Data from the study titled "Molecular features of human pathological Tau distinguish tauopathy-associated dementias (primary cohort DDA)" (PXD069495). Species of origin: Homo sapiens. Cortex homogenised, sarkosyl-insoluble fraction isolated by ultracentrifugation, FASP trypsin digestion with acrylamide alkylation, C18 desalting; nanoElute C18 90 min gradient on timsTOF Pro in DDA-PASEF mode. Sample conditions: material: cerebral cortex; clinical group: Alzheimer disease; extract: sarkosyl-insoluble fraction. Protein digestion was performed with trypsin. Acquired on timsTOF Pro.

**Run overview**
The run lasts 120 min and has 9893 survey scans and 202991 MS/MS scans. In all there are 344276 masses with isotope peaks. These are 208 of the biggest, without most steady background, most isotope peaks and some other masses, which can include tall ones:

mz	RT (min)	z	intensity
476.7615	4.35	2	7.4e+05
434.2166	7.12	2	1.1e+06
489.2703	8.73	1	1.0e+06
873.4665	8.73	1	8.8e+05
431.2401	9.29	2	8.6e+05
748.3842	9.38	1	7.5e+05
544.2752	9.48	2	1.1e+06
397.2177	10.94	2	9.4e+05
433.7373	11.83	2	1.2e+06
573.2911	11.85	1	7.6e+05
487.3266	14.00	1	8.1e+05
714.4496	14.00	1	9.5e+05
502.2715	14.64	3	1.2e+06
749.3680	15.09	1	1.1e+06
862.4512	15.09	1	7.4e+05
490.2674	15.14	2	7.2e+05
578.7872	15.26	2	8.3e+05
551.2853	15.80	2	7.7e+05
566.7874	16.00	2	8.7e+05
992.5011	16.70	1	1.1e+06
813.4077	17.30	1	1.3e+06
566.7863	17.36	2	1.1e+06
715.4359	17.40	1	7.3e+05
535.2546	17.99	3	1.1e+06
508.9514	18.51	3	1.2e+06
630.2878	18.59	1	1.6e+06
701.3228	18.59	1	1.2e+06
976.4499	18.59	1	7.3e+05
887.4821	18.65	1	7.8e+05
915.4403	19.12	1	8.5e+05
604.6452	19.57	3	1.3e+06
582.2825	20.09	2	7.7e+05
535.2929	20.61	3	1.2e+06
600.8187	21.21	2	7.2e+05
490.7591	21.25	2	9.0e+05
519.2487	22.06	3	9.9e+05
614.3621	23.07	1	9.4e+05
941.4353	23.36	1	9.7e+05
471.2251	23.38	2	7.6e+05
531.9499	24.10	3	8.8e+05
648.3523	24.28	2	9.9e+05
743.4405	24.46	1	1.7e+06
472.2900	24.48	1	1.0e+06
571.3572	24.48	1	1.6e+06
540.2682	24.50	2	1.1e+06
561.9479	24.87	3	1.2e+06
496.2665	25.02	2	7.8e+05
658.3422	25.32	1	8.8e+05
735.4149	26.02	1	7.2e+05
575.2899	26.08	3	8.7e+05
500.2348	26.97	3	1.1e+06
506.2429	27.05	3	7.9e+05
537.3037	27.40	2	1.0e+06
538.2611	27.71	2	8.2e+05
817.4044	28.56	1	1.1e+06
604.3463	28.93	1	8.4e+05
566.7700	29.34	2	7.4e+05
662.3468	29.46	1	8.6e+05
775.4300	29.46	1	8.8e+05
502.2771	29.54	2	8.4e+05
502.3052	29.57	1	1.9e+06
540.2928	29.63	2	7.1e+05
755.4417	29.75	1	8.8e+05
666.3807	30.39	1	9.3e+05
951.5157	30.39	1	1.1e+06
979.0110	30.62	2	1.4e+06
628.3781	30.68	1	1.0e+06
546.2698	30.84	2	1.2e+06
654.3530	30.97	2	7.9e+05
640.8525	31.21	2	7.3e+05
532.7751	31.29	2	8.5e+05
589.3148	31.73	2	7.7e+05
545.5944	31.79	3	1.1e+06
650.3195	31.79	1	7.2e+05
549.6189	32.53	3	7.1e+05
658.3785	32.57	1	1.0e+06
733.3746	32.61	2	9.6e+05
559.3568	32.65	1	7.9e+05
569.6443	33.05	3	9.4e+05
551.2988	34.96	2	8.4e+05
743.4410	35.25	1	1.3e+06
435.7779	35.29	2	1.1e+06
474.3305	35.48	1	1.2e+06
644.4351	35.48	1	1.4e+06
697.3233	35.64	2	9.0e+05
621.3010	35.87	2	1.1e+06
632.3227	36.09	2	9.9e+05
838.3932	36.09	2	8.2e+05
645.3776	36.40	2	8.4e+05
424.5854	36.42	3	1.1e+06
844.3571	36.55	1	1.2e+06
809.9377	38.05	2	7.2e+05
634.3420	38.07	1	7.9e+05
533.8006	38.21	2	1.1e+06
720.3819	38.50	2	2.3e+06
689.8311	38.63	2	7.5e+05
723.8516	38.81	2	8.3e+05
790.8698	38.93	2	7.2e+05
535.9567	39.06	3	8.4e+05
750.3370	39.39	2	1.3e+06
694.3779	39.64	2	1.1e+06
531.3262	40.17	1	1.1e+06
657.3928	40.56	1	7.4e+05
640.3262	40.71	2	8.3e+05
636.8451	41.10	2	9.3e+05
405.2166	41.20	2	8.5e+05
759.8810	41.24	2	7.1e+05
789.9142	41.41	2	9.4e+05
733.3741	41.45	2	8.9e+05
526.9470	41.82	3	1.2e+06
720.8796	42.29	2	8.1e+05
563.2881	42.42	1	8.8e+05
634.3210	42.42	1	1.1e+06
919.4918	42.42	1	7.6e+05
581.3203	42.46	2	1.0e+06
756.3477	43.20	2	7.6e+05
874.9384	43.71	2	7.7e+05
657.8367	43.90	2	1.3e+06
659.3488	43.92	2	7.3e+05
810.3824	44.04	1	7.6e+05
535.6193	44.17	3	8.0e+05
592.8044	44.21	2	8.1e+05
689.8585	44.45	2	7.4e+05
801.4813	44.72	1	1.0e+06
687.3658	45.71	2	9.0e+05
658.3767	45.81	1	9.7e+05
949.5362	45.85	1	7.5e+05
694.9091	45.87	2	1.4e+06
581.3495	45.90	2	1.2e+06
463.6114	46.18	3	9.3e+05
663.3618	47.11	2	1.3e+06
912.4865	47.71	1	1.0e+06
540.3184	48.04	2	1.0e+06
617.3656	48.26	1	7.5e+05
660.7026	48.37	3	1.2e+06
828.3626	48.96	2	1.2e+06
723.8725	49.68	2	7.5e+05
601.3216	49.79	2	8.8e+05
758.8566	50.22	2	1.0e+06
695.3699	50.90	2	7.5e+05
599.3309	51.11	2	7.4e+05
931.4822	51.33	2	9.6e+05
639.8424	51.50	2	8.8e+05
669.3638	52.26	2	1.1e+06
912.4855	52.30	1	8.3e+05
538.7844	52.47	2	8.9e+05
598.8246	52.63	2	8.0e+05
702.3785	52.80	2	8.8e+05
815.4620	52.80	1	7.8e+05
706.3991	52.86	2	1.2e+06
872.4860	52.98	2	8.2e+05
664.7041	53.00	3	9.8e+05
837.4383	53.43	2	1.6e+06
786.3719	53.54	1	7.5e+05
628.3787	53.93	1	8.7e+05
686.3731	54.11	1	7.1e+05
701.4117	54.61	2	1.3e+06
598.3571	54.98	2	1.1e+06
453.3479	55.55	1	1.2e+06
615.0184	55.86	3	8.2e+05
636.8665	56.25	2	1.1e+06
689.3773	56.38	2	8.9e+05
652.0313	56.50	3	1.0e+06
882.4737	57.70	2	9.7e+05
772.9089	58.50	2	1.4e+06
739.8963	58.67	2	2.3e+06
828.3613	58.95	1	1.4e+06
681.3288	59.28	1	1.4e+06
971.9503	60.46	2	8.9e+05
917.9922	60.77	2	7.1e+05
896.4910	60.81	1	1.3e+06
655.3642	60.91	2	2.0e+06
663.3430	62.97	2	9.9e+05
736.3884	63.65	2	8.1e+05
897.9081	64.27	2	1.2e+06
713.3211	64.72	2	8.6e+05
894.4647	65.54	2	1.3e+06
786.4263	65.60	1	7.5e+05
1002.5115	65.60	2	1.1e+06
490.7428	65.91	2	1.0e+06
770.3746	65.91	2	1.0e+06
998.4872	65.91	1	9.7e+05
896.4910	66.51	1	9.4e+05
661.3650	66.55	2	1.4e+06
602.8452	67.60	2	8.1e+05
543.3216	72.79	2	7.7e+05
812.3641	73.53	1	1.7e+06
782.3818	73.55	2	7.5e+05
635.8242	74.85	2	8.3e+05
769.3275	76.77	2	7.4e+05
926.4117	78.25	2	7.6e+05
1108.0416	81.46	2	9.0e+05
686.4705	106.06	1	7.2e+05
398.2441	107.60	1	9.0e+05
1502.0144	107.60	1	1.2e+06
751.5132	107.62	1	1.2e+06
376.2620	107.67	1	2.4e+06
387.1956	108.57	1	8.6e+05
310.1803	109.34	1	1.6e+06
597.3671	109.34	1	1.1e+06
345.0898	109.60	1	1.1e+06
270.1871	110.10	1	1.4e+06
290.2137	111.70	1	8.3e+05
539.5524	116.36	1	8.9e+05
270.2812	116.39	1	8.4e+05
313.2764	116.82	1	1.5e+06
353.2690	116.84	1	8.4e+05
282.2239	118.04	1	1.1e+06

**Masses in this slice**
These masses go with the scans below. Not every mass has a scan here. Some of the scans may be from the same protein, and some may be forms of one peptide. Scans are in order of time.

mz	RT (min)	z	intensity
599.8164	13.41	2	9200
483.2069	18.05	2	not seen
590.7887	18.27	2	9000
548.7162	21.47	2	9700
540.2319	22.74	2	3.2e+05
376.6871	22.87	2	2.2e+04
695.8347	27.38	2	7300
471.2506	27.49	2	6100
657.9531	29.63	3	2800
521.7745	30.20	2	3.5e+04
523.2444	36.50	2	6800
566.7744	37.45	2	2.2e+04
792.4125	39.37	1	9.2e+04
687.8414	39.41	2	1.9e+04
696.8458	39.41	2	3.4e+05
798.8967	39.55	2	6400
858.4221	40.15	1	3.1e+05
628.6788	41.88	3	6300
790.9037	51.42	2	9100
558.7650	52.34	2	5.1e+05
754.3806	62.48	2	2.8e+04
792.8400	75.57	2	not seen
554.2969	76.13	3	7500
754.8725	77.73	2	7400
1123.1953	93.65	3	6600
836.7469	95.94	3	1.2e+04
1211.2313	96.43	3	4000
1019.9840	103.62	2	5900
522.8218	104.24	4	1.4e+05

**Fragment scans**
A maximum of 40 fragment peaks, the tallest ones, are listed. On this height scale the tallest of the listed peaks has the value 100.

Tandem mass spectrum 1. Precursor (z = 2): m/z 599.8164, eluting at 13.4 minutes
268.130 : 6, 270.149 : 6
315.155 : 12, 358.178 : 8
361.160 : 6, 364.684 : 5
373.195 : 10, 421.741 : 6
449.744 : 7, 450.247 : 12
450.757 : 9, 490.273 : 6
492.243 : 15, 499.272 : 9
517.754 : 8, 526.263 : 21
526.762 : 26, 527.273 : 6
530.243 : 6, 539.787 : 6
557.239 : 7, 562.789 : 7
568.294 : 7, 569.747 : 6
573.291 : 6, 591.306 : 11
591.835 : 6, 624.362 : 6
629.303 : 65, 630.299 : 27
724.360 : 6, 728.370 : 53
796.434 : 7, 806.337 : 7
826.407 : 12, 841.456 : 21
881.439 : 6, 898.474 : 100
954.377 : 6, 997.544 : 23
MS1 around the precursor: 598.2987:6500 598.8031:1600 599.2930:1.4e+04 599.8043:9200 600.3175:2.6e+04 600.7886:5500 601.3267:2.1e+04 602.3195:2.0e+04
Best match: SNVGLVHTSER
Reliability: 0.99
Peak identities:
y4	492.243
y5	629.303
y5++	315.155
y6	728.370
y6++	364.684
y7	841.456
y8	898.474
y8++	449.744
y9	997.544
y9++	499.272
b4	358.178
y8-NH3	881.439
y9-H2O++	490.273
p-NH3++	591.306

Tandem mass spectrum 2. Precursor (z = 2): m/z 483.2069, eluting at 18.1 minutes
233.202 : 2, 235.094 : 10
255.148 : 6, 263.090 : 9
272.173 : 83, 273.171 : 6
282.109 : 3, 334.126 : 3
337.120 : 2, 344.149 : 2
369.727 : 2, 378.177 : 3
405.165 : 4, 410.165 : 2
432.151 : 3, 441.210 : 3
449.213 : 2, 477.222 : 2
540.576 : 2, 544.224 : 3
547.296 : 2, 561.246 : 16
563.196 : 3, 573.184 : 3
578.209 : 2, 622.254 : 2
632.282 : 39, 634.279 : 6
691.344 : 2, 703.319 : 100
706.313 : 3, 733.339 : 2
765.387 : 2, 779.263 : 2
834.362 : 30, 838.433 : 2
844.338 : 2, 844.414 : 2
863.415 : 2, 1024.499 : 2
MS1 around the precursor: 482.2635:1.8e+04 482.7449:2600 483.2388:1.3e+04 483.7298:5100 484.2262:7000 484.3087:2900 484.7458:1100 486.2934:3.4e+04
Best match: MMAAC[+71.0371]DPR
Reliability: 0.99
Peak identities:
y2	272.173
y4	561.246
y5	632.282
y6	703.319
y7	834.362
b2	263.090
b3	334.126
b4	405.165
y2-NH3	255.148
y4-NH3	544.224
a2	235.094

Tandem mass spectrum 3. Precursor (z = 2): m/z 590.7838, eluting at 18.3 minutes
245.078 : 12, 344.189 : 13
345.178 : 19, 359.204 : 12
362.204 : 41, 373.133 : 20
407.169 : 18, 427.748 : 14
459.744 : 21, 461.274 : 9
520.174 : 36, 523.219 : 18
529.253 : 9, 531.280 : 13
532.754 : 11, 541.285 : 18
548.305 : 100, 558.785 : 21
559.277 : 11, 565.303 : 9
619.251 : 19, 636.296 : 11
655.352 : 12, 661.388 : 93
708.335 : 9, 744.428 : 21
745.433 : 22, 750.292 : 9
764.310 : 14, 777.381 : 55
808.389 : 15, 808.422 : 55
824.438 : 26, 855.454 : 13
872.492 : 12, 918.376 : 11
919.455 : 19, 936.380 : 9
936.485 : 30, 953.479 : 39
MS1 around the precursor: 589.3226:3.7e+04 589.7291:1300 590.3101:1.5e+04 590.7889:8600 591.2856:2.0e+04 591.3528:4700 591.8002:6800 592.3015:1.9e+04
Best match: DEQM[+15.9949]LSVQSK
Reliability: 0.99
Peak identities:
y3	362.204
y4	461.274
y5	548.305
y6	661.388
y7	808.422
y8	936.485
b2	245.078
b3	373.133
b4	520.174
y3-H2O	344.189
y3-NH3	345.178
y5-NH3	531.280
y7-CH4SO	744.428
y8-CH4SO	872.492
y8-NH3	919.455
y8-H2O++	459.744
p-CH4SO++	558.785

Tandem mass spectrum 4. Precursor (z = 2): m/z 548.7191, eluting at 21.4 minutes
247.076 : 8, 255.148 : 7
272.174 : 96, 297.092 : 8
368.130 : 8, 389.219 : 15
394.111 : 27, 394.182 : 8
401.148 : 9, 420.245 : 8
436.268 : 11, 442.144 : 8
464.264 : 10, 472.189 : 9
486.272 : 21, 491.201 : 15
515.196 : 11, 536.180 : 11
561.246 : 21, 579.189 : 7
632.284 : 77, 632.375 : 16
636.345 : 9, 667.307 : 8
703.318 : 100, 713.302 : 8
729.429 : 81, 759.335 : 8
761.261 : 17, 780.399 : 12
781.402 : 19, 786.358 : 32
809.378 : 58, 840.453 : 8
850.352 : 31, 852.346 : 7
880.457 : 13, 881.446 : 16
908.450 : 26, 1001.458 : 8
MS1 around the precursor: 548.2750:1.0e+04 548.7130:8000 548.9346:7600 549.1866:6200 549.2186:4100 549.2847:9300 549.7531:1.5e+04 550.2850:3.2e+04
Compared with scan 2, the neutral mass is about 131.02 Da heavier. Shared peaks include that scan's y2, y4, y5 and y6. Moved by the same mass: that scan's b2 to 394.111 (b3 here), b4 to 536.180 (b5 here).
Best match: N[+0.9840]MM[+15.9949]AAC[+71.0371]DPR
Reliability: 0.99
Peak identities:
y2	272.174
y4	561.246
y5	632.284
y6	703.318
y7	850.352
y8++	491.201
b2	247.076
b3	394.111
b5	536.180
y2-NH3	255.148
y7-CH4SO	786.358
b4-CH4SO	401.148
b5-CH4SO	472.189
b7-CH4SO	761.261

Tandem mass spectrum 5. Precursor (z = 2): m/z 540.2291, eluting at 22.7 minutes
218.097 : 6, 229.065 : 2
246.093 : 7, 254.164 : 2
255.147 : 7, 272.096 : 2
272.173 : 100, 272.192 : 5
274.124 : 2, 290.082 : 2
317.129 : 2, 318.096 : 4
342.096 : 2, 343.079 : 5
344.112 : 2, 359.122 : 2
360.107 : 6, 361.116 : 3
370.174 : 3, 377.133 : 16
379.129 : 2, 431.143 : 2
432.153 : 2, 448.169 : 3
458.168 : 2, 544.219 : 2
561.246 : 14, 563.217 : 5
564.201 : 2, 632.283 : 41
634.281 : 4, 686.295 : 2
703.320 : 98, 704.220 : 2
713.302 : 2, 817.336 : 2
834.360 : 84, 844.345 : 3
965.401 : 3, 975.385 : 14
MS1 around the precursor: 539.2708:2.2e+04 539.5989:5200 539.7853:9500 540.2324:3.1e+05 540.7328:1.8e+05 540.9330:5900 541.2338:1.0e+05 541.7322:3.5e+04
Relative to scan 2, this peptide measures about 114.04 Da heavier. Shared peaks include that scan's y2, y4, y5, y6 and y7. Shifted by that mass: scan 2's b2 to 377.133 (b3 here), b3 to 448.169 (b4 here).
Best match: NMMAAC[+71.0371]DPR
Reliability: 0.99
Peak identities:
y2	272.173
y4	561.246
y5	632.283
y6	703.320
y7	834.360
y8	965.401
b2	246.093
b3	377.133
b4	448.169
y2-H2O	254.164
y2-NH3	255.147
y3-NH3	370.174
y4-NH3	544.219
y6-NH3	686.295
y7-NH3	817.336
b2-NH3	229.065
b3-H2O	359.122
b3-NH3	360.107
b4-NH3	431.143
a2	218.097
MAA internal	274.124
C[+71.0371]D internal	290.082
AAC[+71.0371] internal	317.129
AC[+71.0371]D internal	361.116
AAC[+71.0371]D internal	432.153
AC[+71.0371]DP internal	458.168

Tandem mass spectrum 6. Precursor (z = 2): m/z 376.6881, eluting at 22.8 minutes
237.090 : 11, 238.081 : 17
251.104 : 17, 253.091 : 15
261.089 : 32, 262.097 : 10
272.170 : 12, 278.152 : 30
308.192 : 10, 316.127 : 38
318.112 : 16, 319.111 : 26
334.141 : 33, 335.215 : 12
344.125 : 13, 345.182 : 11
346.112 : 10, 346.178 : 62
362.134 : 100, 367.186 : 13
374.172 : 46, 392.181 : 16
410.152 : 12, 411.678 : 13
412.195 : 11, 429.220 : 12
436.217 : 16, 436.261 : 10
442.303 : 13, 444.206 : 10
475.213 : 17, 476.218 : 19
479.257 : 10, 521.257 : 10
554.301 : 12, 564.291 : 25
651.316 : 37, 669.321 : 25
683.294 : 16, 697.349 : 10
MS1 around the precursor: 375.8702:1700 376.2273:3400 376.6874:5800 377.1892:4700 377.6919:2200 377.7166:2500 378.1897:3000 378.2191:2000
Best match: TQSGTMK
Reliability: 0.90
Peak identities:
y2	278.152
y4	436.217
y6	651.316
b4	374.172
b5	475.213

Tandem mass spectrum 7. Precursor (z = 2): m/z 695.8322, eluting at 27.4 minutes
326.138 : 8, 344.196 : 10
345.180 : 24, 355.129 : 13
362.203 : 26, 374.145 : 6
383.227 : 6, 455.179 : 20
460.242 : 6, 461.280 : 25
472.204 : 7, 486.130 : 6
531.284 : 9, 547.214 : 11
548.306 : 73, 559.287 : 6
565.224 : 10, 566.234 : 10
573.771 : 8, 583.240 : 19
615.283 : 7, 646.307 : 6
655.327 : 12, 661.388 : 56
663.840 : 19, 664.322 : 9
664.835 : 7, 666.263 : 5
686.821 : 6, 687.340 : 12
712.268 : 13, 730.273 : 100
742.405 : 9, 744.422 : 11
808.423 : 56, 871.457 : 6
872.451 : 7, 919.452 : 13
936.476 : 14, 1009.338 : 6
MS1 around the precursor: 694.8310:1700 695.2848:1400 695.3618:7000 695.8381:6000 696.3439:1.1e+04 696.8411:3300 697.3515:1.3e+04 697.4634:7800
Against scan 3, the neutral mass is about 210.10 Da heavier. Shared peaks include scan 3's y3, y4, y5, y6, y7 and y8. Shifted by that mass: that scan's b2 to 455.179 (b4 here), b3 to 583.240 (b5 here), b4 to 730.273 (b6 here).
Best match: [-18.0106]-EVDEQM[+15.9949]LSVQSK
Reliability: 0.75
Other possibilities: something unlisted (0.25)
Peak identities:
y3	362.203
y4	461.280
y5	548.306
y6	661.388
y7	808.423
y8	936.476
b3	326.138
b4	455.179
b5	583.240
b6	730.273
y3-H2O	344.196
y3-NH3	345.180
y5-NH3	531.284
y7-CH4SO	744.422
y8-NH3	919.452
b5-H2O	565.224
b6-H2O	712.268
p-H2O++	686.821
VDEQ internal	472.204

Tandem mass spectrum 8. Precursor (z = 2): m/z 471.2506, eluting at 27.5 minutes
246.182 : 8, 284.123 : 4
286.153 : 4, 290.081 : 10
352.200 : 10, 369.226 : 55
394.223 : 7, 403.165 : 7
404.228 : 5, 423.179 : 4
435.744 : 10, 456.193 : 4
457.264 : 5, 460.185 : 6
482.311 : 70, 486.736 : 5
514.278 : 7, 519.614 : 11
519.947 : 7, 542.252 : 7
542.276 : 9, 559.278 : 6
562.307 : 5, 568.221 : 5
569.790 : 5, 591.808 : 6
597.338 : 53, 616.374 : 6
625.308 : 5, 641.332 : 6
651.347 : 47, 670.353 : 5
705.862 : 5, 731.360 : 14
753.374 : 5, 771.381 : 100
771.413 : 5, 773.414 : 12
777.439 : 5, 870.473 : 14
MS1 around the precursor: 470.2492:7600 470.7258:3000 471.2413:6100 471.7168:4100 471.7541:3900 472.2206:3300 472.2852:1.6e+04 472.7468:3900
Best match: AVC[+71.0371]DIPPR
Reliability: 0.99
Peak identities:
y3	369.226
y4	482.311
y5	597.338
y6	771.381
b4	460.185
y3-NH3	352.200
y6-H2O	753.374
C[+71.0371]D internal	290.081
C[+71.0371]DI internal	403.165

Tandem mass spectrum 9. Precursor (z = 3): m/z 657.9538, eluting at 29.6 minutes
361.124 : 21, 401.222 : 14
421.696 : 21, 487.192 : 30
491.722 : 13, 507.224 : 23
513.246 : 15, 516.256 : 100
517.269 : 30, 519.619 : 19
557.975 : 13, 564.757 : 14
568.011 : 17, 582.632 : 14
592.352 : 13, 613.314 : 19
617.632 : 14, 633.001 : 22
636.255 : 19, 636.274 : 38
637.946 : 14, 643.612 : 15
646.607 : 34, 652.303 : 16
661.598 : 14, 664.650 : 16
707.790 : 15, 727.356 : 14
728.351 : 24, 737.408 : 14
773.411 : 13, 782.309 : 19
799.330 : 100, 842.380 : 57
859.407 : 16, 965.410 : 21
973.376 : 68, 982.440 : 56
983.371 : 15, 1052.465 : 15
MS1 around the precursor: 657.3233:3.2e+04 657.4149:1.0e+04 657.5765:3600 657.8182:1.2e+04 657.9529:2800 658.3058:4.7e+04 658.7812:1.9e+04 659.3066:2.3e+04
Best match: RPFDPNDRC[+71.0371]YEC[+71.0371]GEK isolated at M+1
Reliability: 0.98
Peak identities:
y4	507.224
y5	636.274
y6	799.330
y7	973.376
y7++	487.192
b3	401.222
b4	516.256
b5	613.314
b6	727.356
b7	842.380
b7++	421.696
y6-NH3	782.309

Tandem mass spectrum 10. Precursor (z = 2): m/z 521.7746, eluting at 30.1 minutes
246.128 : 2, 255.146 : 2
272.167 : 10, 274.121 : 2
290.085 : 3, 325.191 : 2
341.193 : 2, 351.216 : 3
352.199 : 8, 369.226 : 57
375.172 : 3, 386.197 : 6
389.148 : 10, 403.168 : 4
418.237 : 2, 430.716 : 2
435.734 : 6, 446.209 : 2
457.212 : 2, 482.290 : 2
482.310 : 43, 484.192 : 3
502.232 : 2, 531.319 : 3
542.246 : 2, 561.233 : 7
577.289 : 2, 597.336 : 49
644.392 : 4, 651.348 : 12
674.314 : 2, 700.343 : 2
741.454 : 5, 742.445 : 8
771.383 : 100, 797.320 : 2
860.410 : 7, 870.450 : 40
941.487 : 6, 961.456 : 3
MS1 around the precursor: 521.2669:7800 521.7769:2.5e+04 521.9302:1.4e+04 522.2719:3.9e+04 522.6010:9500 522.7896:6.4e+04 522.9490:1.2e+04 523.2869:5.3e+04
Compared with scan 8, the neutral mass is about 101.05 Da heavier. Recurring here: that scan's y3, y4 and y5. Moved by the same mass: scan 8's b4 to 561.233 (b5 here).
Best match: TAVC[+71.0371]DIPPR
Reliability: 0.99
Peak identities:
y2	272.167
y3	369.226
y4	482.310
y5	597.336
y6++	386.197
y7	870.450
y7++	435.734
y8	941.487
b4	446.209
b5	561.233
b6	674.314
b7	771.383
y2-NH3	255.146
y3-H2O	351.216
y3-NH3	352.199
VC[+71.0371]-CO internal	246.128
VC[+71.0371] internal	274.121
VC[+71.0371]D internal	389.148
C[+71.0371]DI internal	403.168
VC[+71.0371]DI internal	502.232

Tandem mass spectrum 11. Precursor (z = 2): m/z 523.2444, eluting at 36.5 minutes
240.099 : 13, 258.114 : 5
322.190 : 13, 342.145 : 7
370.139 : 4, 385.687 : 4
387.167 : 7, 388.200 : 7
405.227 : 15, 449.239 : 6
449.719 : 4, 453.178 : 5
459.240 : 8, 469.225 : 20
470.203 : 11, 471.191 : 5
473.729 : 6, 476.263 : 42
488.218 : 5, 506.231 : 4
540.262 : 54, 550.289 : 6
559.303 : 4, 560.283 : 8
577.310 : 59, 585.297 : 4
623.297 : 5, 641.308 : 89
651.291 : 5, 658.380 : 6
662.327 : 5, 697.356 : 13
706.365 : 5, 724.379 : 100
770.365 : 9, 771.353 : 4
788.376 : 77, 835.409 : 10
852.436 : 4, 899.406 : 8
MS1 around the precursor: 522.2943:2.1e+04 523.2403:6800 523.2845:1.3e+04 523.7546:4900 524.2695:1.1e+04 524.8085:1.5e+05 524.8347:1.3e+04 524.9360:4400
Best match: EQFTAM[+15.9949]FR
Reliability: 0.99
Peak identities:
y2	322.190
y3	469.225
y4	540.262
y5	641.308
y6	788.376
b4	506.231
y3-CH4SO	405.227
y4-CH4SO	476.263
y5-CH4SO	577.310
y5-H2O	623.297
y6-CH4SO	724.379
y6-H2O	770.365
y6-NH3	771.353
y6-H2O++	385.687
y7-CH4SO	852.436
y7-NH3	899.406
y7-H2O++	449.719
b2-H2O	240.099
b3-H2O	387.167
b4-H2O	488.218

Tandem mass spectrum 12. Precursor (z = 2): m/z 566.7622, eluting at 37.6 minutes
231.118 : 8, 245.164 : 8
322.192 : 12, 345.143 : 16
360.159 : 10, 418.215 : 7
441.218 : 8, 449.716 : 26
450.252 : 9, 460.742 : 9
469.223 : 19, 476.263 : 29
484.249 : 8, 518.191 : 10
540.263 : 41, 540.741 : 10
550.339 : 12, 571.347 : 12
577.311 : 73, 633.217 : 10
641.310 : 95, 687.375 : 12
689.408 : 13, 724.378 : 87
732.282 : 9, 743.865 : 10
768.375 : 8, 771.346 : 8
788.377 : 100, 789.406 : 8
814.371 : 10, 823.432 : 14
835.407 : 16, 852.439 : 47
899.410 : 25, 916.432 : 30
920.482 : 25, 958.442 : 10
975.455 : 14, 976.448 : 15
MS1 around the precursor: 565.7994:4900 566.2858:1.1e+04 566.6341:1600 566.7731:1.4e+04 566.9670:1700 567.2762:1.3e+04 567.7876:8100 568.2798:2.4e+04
Relative to scan 11, the neutral mass is about 87.04 Da heavier. Recurring here: scan 11's y2, y3, y4, y5 and y6.
Best match: SEQFTAM[+15.9949]FR
Reliability: 0.99
Peak identities:
y2	322.192
y3	469.223
y4	540.263
y5	641.310
y6	788.377
y7	916.432
b3	345.143
y4-CH4SO	476.263
y5-CH4SO	577.311
y6-CH4SO	724.378
y6-NH3	771.346
y7-CH4SO	852.439
y7-NH3	899.410
y7-H2O++	449.716

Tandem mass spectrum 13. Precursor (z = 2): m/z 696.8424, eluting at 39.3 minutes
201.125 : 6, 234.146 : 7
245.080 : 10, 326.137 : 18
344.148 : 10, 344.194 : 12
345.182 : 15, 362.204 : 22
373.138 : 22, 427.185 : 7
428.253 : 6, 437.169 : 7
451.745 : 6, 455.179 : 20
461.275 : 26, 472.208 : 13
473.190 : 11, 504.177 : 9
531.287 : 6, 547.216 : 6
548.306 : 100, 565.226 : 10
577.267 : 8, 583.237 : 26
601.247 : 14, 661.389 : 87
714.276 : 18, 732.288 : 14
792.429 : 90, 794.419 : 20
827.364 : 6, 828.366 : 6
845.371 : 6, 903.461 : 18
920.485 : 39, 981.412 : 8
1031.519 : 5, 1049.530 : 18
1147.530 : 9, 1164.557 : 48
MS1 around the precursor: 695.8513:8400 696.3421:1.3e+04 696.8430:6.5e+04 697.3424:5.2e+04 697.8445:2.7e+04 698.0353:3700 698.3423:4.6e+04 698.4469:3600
Compared with scan 3, this peptide measures about 212.12 Da heavier. Shared peaks include that scan's y3, y4, y5 and y6. Moved by the same mass: scan 3's b4 to 732.288 (b6 here).
Best match: EVDEQMLSVQSK
Reliability: 0.99
Peak identities:
y2	234.146
y3	362.204
y4	461.275
y5	548.306
y6	661.389
y7	792.429
y8	920.485
y9	1049.530
y10	1164.557
b3	344.148
b4	473.190
b5	601.247
b6	732.288
b7	845.371
y3-H2O	344.194
y8-NH3	903.461
y8-H2O++	451.745
y9-H2O	1031.519
y10-NH3	1147.530
b3-H2O	326.137
b4-H2O	455.179
b5-H2O	583.237
b6-H2O	714.276
b7-H2O	827.364
a2	201.125
DEQ internal	373.138
LSVQ internal	428.253
VDEQ internal	472.208
DEQM internal	504.177
b7-H2O 13C	828.366

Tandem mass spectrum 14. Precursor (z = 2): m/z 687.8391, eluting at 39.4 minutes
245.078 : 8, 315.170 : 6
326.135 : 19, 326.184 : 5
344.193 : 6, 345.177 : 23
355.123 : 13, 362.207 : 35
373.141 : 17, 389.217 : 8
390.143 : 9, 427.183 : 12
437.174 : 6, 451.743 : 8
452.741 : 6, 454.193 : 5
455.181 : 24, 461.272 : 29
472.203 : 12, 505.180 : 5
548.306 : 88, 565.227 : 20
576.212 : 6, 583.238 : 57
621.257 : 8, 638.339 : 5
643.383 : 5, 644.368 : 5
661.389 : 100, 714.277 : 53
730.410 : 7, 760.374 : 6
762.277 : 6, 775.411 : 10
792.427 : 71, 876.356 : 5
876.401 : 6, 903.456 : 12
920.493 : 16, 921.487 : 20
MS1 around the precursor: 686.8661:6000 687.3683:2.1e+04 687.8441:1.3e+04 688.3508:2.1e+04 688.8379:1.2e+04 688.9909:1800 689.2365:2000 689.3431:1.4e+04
Against scan 13, this peptide measures about 18.01 Da lighter. Shared peaks include scan 13's y3, y4, y5, y6, y7 and y8. Moved by the same mass: scan 13's b3 to 326.135, b4 to 455.181, b5 to 583.238, b6 to 714.277.
Best match: [-18.0106]-EVDEQMLSVQSK
Reliability: 0.75
Other possibilities: something unlisted (0.25)
Peak identities:
y3	362.207
y4	461.272
y5	548.306
y6	661.389
y7	792.427
y8	920.493
b3	326.135
b4	455.181
b5	583.238
b6	714.277
y3-H2O	344.193
y3-NH3	345.177
y6-H2O	643.383
y6-NH3	644.368
y7-NH3	775.411
y8-NH3	903.456
y8-H2O++	451.743
b4-H2O	437.174
b5-H2O	565.227
a4	427.183
DE internal	245.078
SVQ internal	315.170
VDEQ internal	472.203

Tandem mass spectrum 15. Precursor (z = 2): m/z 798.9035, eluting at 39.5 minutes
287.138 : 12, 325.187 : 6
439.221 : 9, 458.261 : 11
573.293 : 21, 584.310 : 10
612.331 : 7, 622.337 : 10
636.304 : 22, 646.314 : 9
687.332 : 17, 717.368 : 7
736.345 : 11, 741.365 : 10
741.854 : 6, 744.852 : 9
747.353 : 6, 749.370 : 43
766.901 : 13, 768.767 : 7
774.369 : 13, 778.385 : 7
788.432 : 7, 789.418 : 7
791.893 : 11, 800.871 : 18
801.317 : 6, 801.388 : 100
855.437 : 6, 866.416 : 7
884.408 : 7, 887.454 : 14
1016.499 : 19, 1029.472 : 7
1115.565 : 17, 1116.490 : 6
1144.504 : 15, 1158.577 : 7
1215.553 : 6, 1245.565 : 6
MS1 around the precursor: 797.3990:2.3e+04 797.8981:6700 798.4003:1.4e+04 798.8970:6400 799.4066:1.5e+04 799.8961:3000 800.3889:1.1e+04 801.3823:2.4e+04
Best match: VPQSSLTM[+15.9949]GQLYEK
Reliability: 0.60
Other possibilities: something unlisted (0.40)
Peak identities:
y3	439.221
y7	884.408
y13++	749.370
b3	325.187
b6	612.331
b11	1158.577
y7-H2O	866.416
y13-CH4SO++	717.368
p-CH4SO++	766.901

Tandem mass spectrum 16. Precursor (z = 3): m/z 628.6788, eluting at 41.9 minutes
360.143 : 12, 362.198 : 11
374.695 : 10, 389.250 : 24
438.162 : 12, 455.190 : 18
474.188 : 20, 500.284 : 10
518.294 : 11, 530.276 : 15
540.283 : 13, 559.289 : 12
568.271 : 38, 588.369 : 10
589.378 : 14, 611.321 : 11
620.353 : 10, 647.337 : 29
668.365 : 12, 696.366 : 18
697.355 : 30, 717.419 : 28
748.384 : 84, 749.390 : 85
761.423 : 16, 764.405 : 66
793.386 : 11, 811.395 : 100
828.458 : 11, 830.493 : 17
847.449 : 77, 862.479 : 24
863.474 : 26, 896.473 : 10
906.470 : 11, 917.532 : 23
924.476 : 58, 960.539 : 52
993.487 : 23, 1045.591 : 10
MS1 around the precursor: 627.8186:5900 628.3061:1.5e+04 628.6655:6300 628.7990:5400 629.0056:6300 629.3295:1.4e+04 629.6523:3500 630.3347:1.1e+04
Best match: DLKPN[+0.9840]GANILVTEENKK
Reliability: 0.60
Other possibilities: DLKPNGAN[+0.9840]ILVTEENKK (0.35)
Peak identities (first sequence):
y3	389.250
y4	518.294
y5	647.337
y6	748.384
y6++	374.695
y7	847.449
y8	960.539
y14++	764.405
y15++	828.458
b7	697.355
b8	811.395
b9	924.476
y4-H2O	500.284
b8-H2O	793.386
b9-H2O	906.470
TEE internal	360.143
PN[+0.9840]GAN internal	455.190
PN[+0.9840]GANI internal	568.271

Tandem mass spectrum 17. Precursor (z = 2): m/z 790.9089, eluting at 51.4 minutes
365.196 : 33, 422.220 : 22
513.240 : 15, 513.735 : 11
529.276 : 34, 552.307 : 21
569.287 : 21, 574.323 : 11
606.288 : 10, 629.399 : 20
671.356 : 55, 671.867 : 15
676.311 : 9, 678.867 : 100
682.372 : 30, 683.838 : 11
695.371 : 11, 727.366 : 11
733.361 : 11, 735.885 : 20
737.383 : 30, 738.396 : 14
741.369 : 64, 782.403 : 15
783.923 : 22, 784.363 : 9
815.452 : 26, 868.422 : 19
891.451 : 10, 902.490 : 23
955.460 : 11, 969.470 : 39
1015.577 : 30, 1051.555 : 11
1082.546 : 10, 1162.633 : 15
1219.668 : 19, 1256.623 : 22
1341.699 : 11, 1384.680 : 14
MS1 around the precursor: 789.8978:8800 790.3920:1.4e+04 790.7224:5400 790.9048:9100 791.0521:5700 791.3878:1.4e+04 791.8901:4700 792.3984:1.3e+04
Best match: VPQSSLTMGQLYEK
Reliability: 0.99
Peak identities:
y4	552.307
y6	737.383
y7	868.422
y8	969.470
y9	1082.546
y11	1256.623
y12	1384.680
y13++	741.369
y12-H2O++	683.838
b7-H2O	695.371

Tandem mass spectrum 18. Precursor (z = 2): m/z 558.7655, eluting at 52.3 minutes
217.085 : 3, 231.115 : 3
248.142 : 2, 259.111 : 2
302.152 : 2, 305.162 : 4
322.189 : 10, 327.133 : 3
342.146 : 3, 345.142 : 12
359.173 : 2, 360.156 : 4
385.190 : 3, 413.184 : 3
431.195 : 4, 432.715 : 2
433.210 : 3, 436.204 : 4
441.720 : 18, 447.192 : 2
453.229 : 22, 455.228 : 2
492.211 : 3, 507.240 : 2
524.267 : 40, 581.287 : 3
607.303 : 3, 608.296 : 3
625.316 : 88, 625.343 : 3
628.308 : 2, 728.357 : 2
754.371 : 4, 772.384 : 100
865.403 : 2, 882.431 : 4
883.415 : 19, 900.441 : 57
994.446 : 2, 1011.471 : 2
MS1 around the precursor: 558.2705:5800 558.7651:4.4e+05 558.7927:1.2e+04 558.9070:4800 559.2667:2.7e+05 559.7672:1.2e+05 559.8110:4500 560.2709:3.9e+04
Relative to scan 12, the neutral mass is about 15.99 Da lighter. Shared peaks include that scan's b3 and y2. Moved by the same mass: scan 12's y3 to 453.229, y4 to 524.267, y5 to 625.316, y6 to 772.384, y7 to 900.441.
Best match: SEQFTAMFR
Reliability: 0.99
Peak identities:
y2	322.189
y3	453.229
y4	524.267
y5	625.316
y6	772.384
y7	900.441
b2	217.085
b3	345.142
b4	492.211
y2-NH3	305.162
y3-NH3	436.204
y4-NH3	507.240
y5-H2O	607.303
y6-H2O	754.371
y7-H2O	882.431
y7-NH3	883.415
y7-H2O++	441.720
y8-H2O	1011.471
b3-H2O	327.133

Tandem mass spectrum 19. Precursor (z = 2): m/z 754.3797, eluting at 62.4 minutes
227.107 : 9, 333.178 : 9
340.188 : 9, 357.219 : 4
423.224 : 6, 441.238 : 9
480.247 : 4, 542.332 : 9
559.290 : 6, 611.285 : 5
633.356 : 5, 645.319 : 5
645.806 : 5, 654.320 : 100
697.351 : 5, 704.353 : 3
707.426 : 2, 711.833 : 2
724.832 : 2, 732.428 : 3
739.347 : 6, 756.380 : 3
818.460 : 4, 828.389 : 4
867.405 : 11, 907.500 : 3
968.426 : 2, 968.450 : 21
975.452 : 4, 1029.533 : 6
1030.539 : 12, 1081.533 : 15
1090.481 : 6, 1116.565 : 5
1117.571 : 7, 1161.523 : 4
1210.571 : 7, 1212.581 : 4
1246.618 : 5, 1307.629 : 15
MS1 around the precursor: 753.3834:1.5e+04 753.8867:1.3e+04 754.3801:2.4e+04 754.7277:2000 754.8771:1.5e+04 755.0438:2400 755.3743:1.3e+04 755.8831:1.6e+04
Best match: TVPELTQQMFDAK
Reliability: 0.99
Peak identities:
y3	333.178
y4	480.247
y5	611.285
y6	739.347
y7	867.405
y8	968.450
y9	1081.533
y10	1210.571
y11	1307.629
y11++	654.320
y11-H2O++	645.319
y11-NH3++	645.806
PEL internal	340.188
PELT internal	441.238
PELTQQ internal	697.351

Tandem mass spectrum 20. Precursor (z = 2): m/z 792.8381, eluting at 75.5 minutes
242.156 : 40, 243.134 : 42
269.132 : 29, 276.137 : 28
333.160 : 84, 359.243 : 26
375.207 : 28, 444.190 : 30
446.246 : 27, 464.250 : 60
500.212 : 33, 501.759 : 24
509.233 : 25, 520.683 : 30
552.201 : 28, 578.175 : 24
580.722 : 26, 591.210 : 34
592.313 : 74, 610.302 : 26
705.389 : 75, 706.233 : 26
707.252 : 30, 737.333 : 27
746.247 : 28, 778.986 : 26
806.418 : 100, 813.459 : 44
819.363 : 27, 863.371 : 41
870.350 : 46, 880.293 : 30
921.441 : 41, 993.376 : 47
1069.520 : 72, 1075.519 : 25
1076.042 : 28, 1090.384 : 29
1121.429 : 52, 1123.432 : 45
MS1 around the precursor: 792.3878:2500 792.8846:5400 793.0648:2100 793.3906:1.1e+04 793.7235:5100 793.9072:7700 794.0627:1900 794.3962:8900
Best match: EAESC[+71.0371]DC[+71.0371]LQGFQL
Reliability: 0.85
Other possibilities: something unlisted (0.15)
Peak identities:
y4	464.250
y5	592.313
y6	705.389
b5	591.210
b6	706.233
b7	880.293
b8	993.376
b9	1121.429
y2-NH3	243.134
QGF internal	333.160

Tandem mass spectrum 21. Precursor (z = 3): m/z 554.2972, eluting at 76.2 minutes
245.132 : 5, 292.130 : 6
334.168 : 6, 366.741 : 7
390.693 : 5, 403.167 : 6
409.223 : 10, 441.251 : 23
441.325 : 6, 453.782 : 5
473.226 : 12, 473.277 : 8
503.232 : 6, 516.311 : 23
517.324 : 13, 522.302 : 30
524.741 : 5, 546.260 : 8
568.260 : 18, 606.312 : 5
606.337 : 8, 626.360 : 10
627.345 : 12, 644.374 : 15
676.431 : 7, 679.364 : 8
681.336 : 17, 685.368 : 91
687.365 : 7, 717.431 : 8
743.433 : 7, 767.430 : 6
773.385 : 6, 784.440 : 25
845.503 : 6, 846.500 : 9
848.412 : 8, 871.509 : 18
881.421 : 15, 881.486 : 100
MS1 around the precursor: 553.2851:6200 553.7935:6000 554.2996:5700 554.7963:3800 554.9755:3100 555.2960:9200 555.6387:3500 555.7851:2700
Best match: FPPVTTFSGYLLYR
Reliability: 0.60
Other possibilities: something unlisted (0.40)
Peak identities:
y6	784.440
b2	245.132
b4	441.251

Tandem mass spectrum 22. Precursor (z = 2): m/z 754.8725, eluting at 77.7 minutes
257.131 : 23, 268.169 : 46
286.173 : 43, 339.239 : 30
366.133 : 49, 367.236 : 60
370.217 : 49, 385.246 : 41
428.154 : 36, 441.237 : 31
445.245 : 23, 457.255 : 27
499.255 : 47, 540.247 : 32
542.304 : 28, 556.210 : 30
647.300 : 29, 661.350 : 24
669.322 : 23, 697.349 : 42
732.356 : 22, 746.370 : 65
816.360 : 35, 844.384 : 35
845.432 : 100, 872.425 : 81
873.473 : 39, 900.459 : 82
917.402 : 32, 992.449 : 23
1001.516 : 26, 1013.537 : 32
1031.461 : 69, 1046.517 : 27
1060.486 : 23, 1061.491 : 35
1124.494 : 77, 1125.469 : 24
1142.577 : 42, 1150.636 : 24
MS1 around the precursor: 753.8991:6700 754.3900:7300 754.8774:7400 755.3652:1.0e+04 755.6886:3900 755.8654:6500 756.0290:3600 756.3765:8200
Best match: ALTVPELTQQM[+15.9949]FD
Reliability: 0.70
Other possibilities: something unlisted (0.30)
Peak identities:
y3	428.154
y4	556.210
y9	1124.494
b3	286.173
b4	385.246
b3-H2O	268.169
b4-H2O	367.236
p-NH3++	746.370
PELT internal	441.237

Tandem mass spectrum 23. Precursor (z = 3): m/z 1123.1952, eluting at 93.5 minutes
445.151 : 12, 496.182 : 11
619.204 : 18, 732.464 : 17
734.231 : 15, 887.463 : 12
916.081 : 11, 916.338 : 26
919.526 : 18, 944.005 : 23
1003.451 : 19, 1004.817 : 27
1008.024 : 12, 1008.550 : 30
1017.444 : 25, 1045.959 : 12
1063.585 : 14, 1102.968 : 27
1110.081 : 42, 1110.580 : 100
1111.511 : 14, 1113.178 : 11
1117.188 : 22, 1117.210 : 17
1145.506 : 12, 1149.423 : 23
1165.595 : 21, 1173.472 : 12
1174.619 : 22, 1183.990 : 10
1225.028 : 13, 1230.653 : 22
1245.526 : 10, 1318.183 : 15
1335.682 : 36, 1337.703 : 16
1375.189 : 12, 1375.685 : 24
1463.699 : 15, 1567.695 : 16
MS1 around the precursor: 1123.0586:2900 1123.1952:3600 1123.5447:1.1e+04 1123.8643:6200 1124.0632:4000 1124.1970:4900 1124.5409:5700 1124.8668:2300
Best match: [+27.9949]-EAESC[+71.0371]DC[+71.0371]LQGFQLTHSLGGGTGSGMGTLLISK
Reliability: 0.35
Other possibilities: something unlisted (0.65)
Peak identities:
y9	919.526
y11	1063.585
y19++	887.463
y20++	944.005
y21++	1008.024
y23++	1110.081
y25++	1230.653
y27++	1375.189
b5	619.204
b6	734.231
b9	1149.423
b23++	1225.028
y24-NH3++	1165.595
p-H2O+++	1117.188
y23++ 13C	1110.580
y27++ 13C	1375.685

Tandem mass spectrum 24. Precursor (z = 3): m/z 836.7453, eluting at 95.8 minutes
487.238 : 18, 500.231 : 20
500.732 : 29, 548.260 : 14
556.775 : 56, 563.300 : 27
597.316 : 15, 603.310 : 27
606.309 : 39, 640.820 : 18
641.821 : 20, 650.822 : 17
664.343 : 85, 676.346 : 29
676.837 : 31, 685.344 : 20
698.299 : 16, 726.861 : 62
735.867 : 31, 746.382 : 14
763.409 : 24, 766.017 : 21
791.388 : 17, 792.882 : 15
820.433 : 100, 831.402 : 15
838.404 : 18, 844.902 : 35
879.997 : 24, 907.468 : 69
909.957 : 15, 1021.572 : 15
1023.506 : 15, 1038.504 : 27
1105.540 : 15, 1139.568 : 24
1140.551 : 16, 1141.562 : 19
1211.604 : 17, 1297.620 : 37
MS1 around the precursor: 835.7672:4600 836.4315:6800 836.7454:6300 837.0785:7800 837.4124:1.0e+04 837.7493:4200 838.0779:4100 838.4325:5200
Best match: TPTYGDLNHLVSATMSGVTTC[+71.0371]LR
Reliability: 0.99
Peak identities:
y4	563.300
y5	664.343
y6	763.409
y7	820.433
y8	907.468
y9	1038.504
y10	1139.568
y12	1297.620
y19++	1023.506
b9++	500.231
b10++	556.775
b11	1211.604
b11++	606.309
b13++	685.344
b14++	735.867
b16++	844.902
y6-NH3	746.382
b10-NH3++	548.260
b12-H2O++	640.820
b13-H2O++	676.346
b13-NH3++	676.837
b14-H2O++	726.861
b15-NH3++	792.882

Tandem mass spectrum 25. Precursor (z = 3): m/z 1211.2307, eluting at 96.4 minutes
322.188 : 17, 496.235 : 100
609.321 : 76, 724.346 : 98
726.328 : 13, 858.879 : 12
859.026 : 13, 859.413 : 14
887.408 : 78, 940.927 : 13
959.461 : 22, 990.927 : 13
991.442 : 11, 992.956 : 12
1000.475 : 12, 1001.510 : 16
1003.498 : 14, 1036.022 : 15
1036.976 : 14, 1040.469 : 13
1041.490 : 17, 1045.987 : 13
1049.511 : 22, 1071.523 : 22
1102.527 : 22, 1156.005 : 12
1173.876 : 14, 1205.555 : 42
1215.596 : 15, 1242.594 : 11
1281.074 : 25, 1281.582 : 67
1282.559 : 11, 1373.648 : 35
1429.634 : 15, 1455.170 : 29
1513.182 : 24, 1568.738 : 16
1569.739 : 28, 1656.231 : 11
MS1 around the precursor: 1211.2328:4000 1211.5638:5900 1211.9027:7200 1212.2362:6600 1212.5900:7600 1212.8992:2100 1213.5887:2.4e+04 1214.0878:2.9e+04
Best match: NATLSVHQLVENTDETYC[+71.0371]IDNEALYDIC[+71.0371]FR
Reliability: 0.90
Peak identities:
y2	322.188
y3	496.235
y4	609.321
y5	724.346
y6	887.408
y7	1000.475
y8	1071.523
y11	1429.634
y13++	858.879
y15++	990.927
y23++	1455.170
b22++	1281.074
b27++	1568.738
b18-NH3++	1036.976
p-NH3+++	1205.555
b22++ 13C	1281.582

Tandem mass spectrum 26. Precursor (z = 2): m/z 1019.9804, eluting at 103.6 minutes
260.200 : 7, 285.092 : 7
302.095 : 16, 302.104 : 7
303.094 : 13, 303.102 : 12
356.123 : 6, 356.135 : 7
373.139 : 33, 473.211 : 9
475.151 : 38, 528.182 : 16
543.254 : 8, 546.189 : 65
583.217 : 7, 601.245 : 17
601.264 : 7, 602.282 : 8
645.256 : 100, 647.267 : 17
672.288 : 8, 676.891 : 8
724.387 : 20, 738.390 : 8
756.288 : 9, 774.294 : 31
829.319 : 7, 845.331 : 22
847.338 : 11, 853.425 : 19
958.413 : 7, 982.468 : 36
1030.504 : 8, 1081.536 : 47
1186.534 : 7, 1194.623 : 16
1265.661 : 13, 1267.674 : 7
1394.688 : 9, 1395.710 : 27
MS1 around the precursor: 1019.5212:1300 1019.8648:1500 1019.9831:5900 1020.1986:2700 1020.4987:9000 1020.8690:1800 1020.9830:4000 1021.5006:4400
Best match: [+42.0106]-MEGDAVEAIVEESETFIK
Reliability: 0.99
Peak identities:
y2	260.200
y6	724.387
y7	853.425
y8	982.468
y9	1081.536
y10	1194.623
y11	1265.661
y12	1394.688
b2	303.102
b4	475.151
b5	546.189
b6	645.256
b7	774.294
b8	845.331
b9	958.413
b11	1186.534
y13-H2O++	738.390
b2-H2O	285.092
b5-H2O	528.182
b7-H2O	756.288

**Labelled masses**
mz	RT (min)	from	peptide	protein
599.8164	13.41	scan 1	SNVGLVHTSER	SRCIN1
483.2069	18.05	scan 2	MMAAC[+71.0371]DPR	TUBB4A (or a close relative)
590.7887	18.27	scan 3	DEQM[+15.9949]LSVQSK	TUBB4A
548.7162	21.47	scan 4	N[+0.9840]MM[+15.9949]AAC[+71.0371]DPR	TUBB4A (or a close relative)
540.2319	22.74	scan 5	NMMAAC[+71.0371]DPR	TUBB4A (or a close relative)
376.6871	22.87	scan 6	TQSGTMK	CTCF (or a close relative)
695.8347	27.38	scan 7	[-18.0106]-EVDEQM[+15.9949]LSVQSK (uncertain)	TUBB4A, if the peptide is right
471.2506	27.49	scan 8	AVC[+71.0371]DIPPR	TUBB4A (or a close relative)
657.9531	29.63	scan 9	RPFDPNDRC[+71.0371]YEC[+71.0371]GEK isolated at M+1	SRSF7
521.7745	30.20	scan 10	TAVC[+71.0371]DIPPR	TUBB4A (or a close relative)
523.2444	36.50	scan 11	EQFTAM[+15.9949]FR	TUBB4A (or a close relative)
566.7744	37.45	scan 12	SEQFTAM[+15.9949]FR	TUBB4A (or a close relative)
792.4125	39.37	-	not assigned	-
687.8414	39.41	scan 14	[-18.0106]-EVDEQMLSVQSK (uncertain)	TUBB4A, if the peptide is right
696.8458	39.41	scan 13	EVDEQMLSVQSK	TUBB4A
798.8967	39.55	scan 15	VPQSSLTM[+15.9949]GQLYEK (uncertain)	GABARAPL2, if the peptide is right
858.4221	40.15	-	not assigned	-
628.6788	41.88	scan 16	DLKPN[+0.9840]GANILVTEENKK (site uncertain)	HUWE1
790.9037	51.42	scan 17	VPQSSLTMGQLYEK	GABARAPL2
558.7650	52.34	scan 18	SEQFTAMFR	TUBB4A (or a close relative)
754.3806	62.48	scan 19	TVPELTQQMFDAK	TUBB4A (or a close relative)
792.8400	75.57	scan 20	EAESC[+71.0371]DC[+71.0371]LQGFQL	TUBB4A (or a close relative)
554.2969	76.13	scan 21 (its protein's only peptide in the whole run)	FPPVTTFSGYLLYR (uncertain)	MMRN1, if the peptide is right (rests on one peptide)
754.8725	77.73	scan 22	ALTVPELTQQM[+15.9949]FD (uncertain)	TUBB4A (or a close relative), if the peptide is right
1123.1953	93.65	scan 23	[+27.9949]-EAESC[+71.0371]DC[+71.0371]LQGFQLTHSLGGGTGSGMGTLLISK (only a guess)	TUBB4A (or a close relative), if the peptide is right
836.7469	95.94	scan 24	TPTYGDLNHLVSATMSGVTTC[+71.0371]LR	TUBB4A (or a close relative)
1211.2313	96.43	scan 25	NATLSVHQLVENTDETYC[+71.0371]IDNEALYDIC[+71.0371]FR	TUBB4A (or a close relative)
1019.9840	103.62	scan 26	[+42.0106]-MEGDAVEAIVEESETFIK	CTCF
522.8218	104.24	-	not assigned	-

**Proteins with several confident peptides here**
- Scans 2, 3, 4, 5, 8, 10, 11, 12, 13, 18, 19, 20, 24 and 25: 12 peptides of Tubulin beta-4A chain (TUBB4A, P04350). These scans cover residues 123-135, 184-213, 219-241, 285-306, 325-336, 351-359 and 382-390 of its 444 residues. 10 of the peptides could also come from a close relative. Scans 7, 14, 22 and 23 may belong here too.
- Scans 6 and 26: 2 peptides of Transcriptional repressor CTCF (CTCF, P49711). These scans cover residues 1-18 and 417-423 of its 727 residues. 1 of the peptides could also come from a close relative.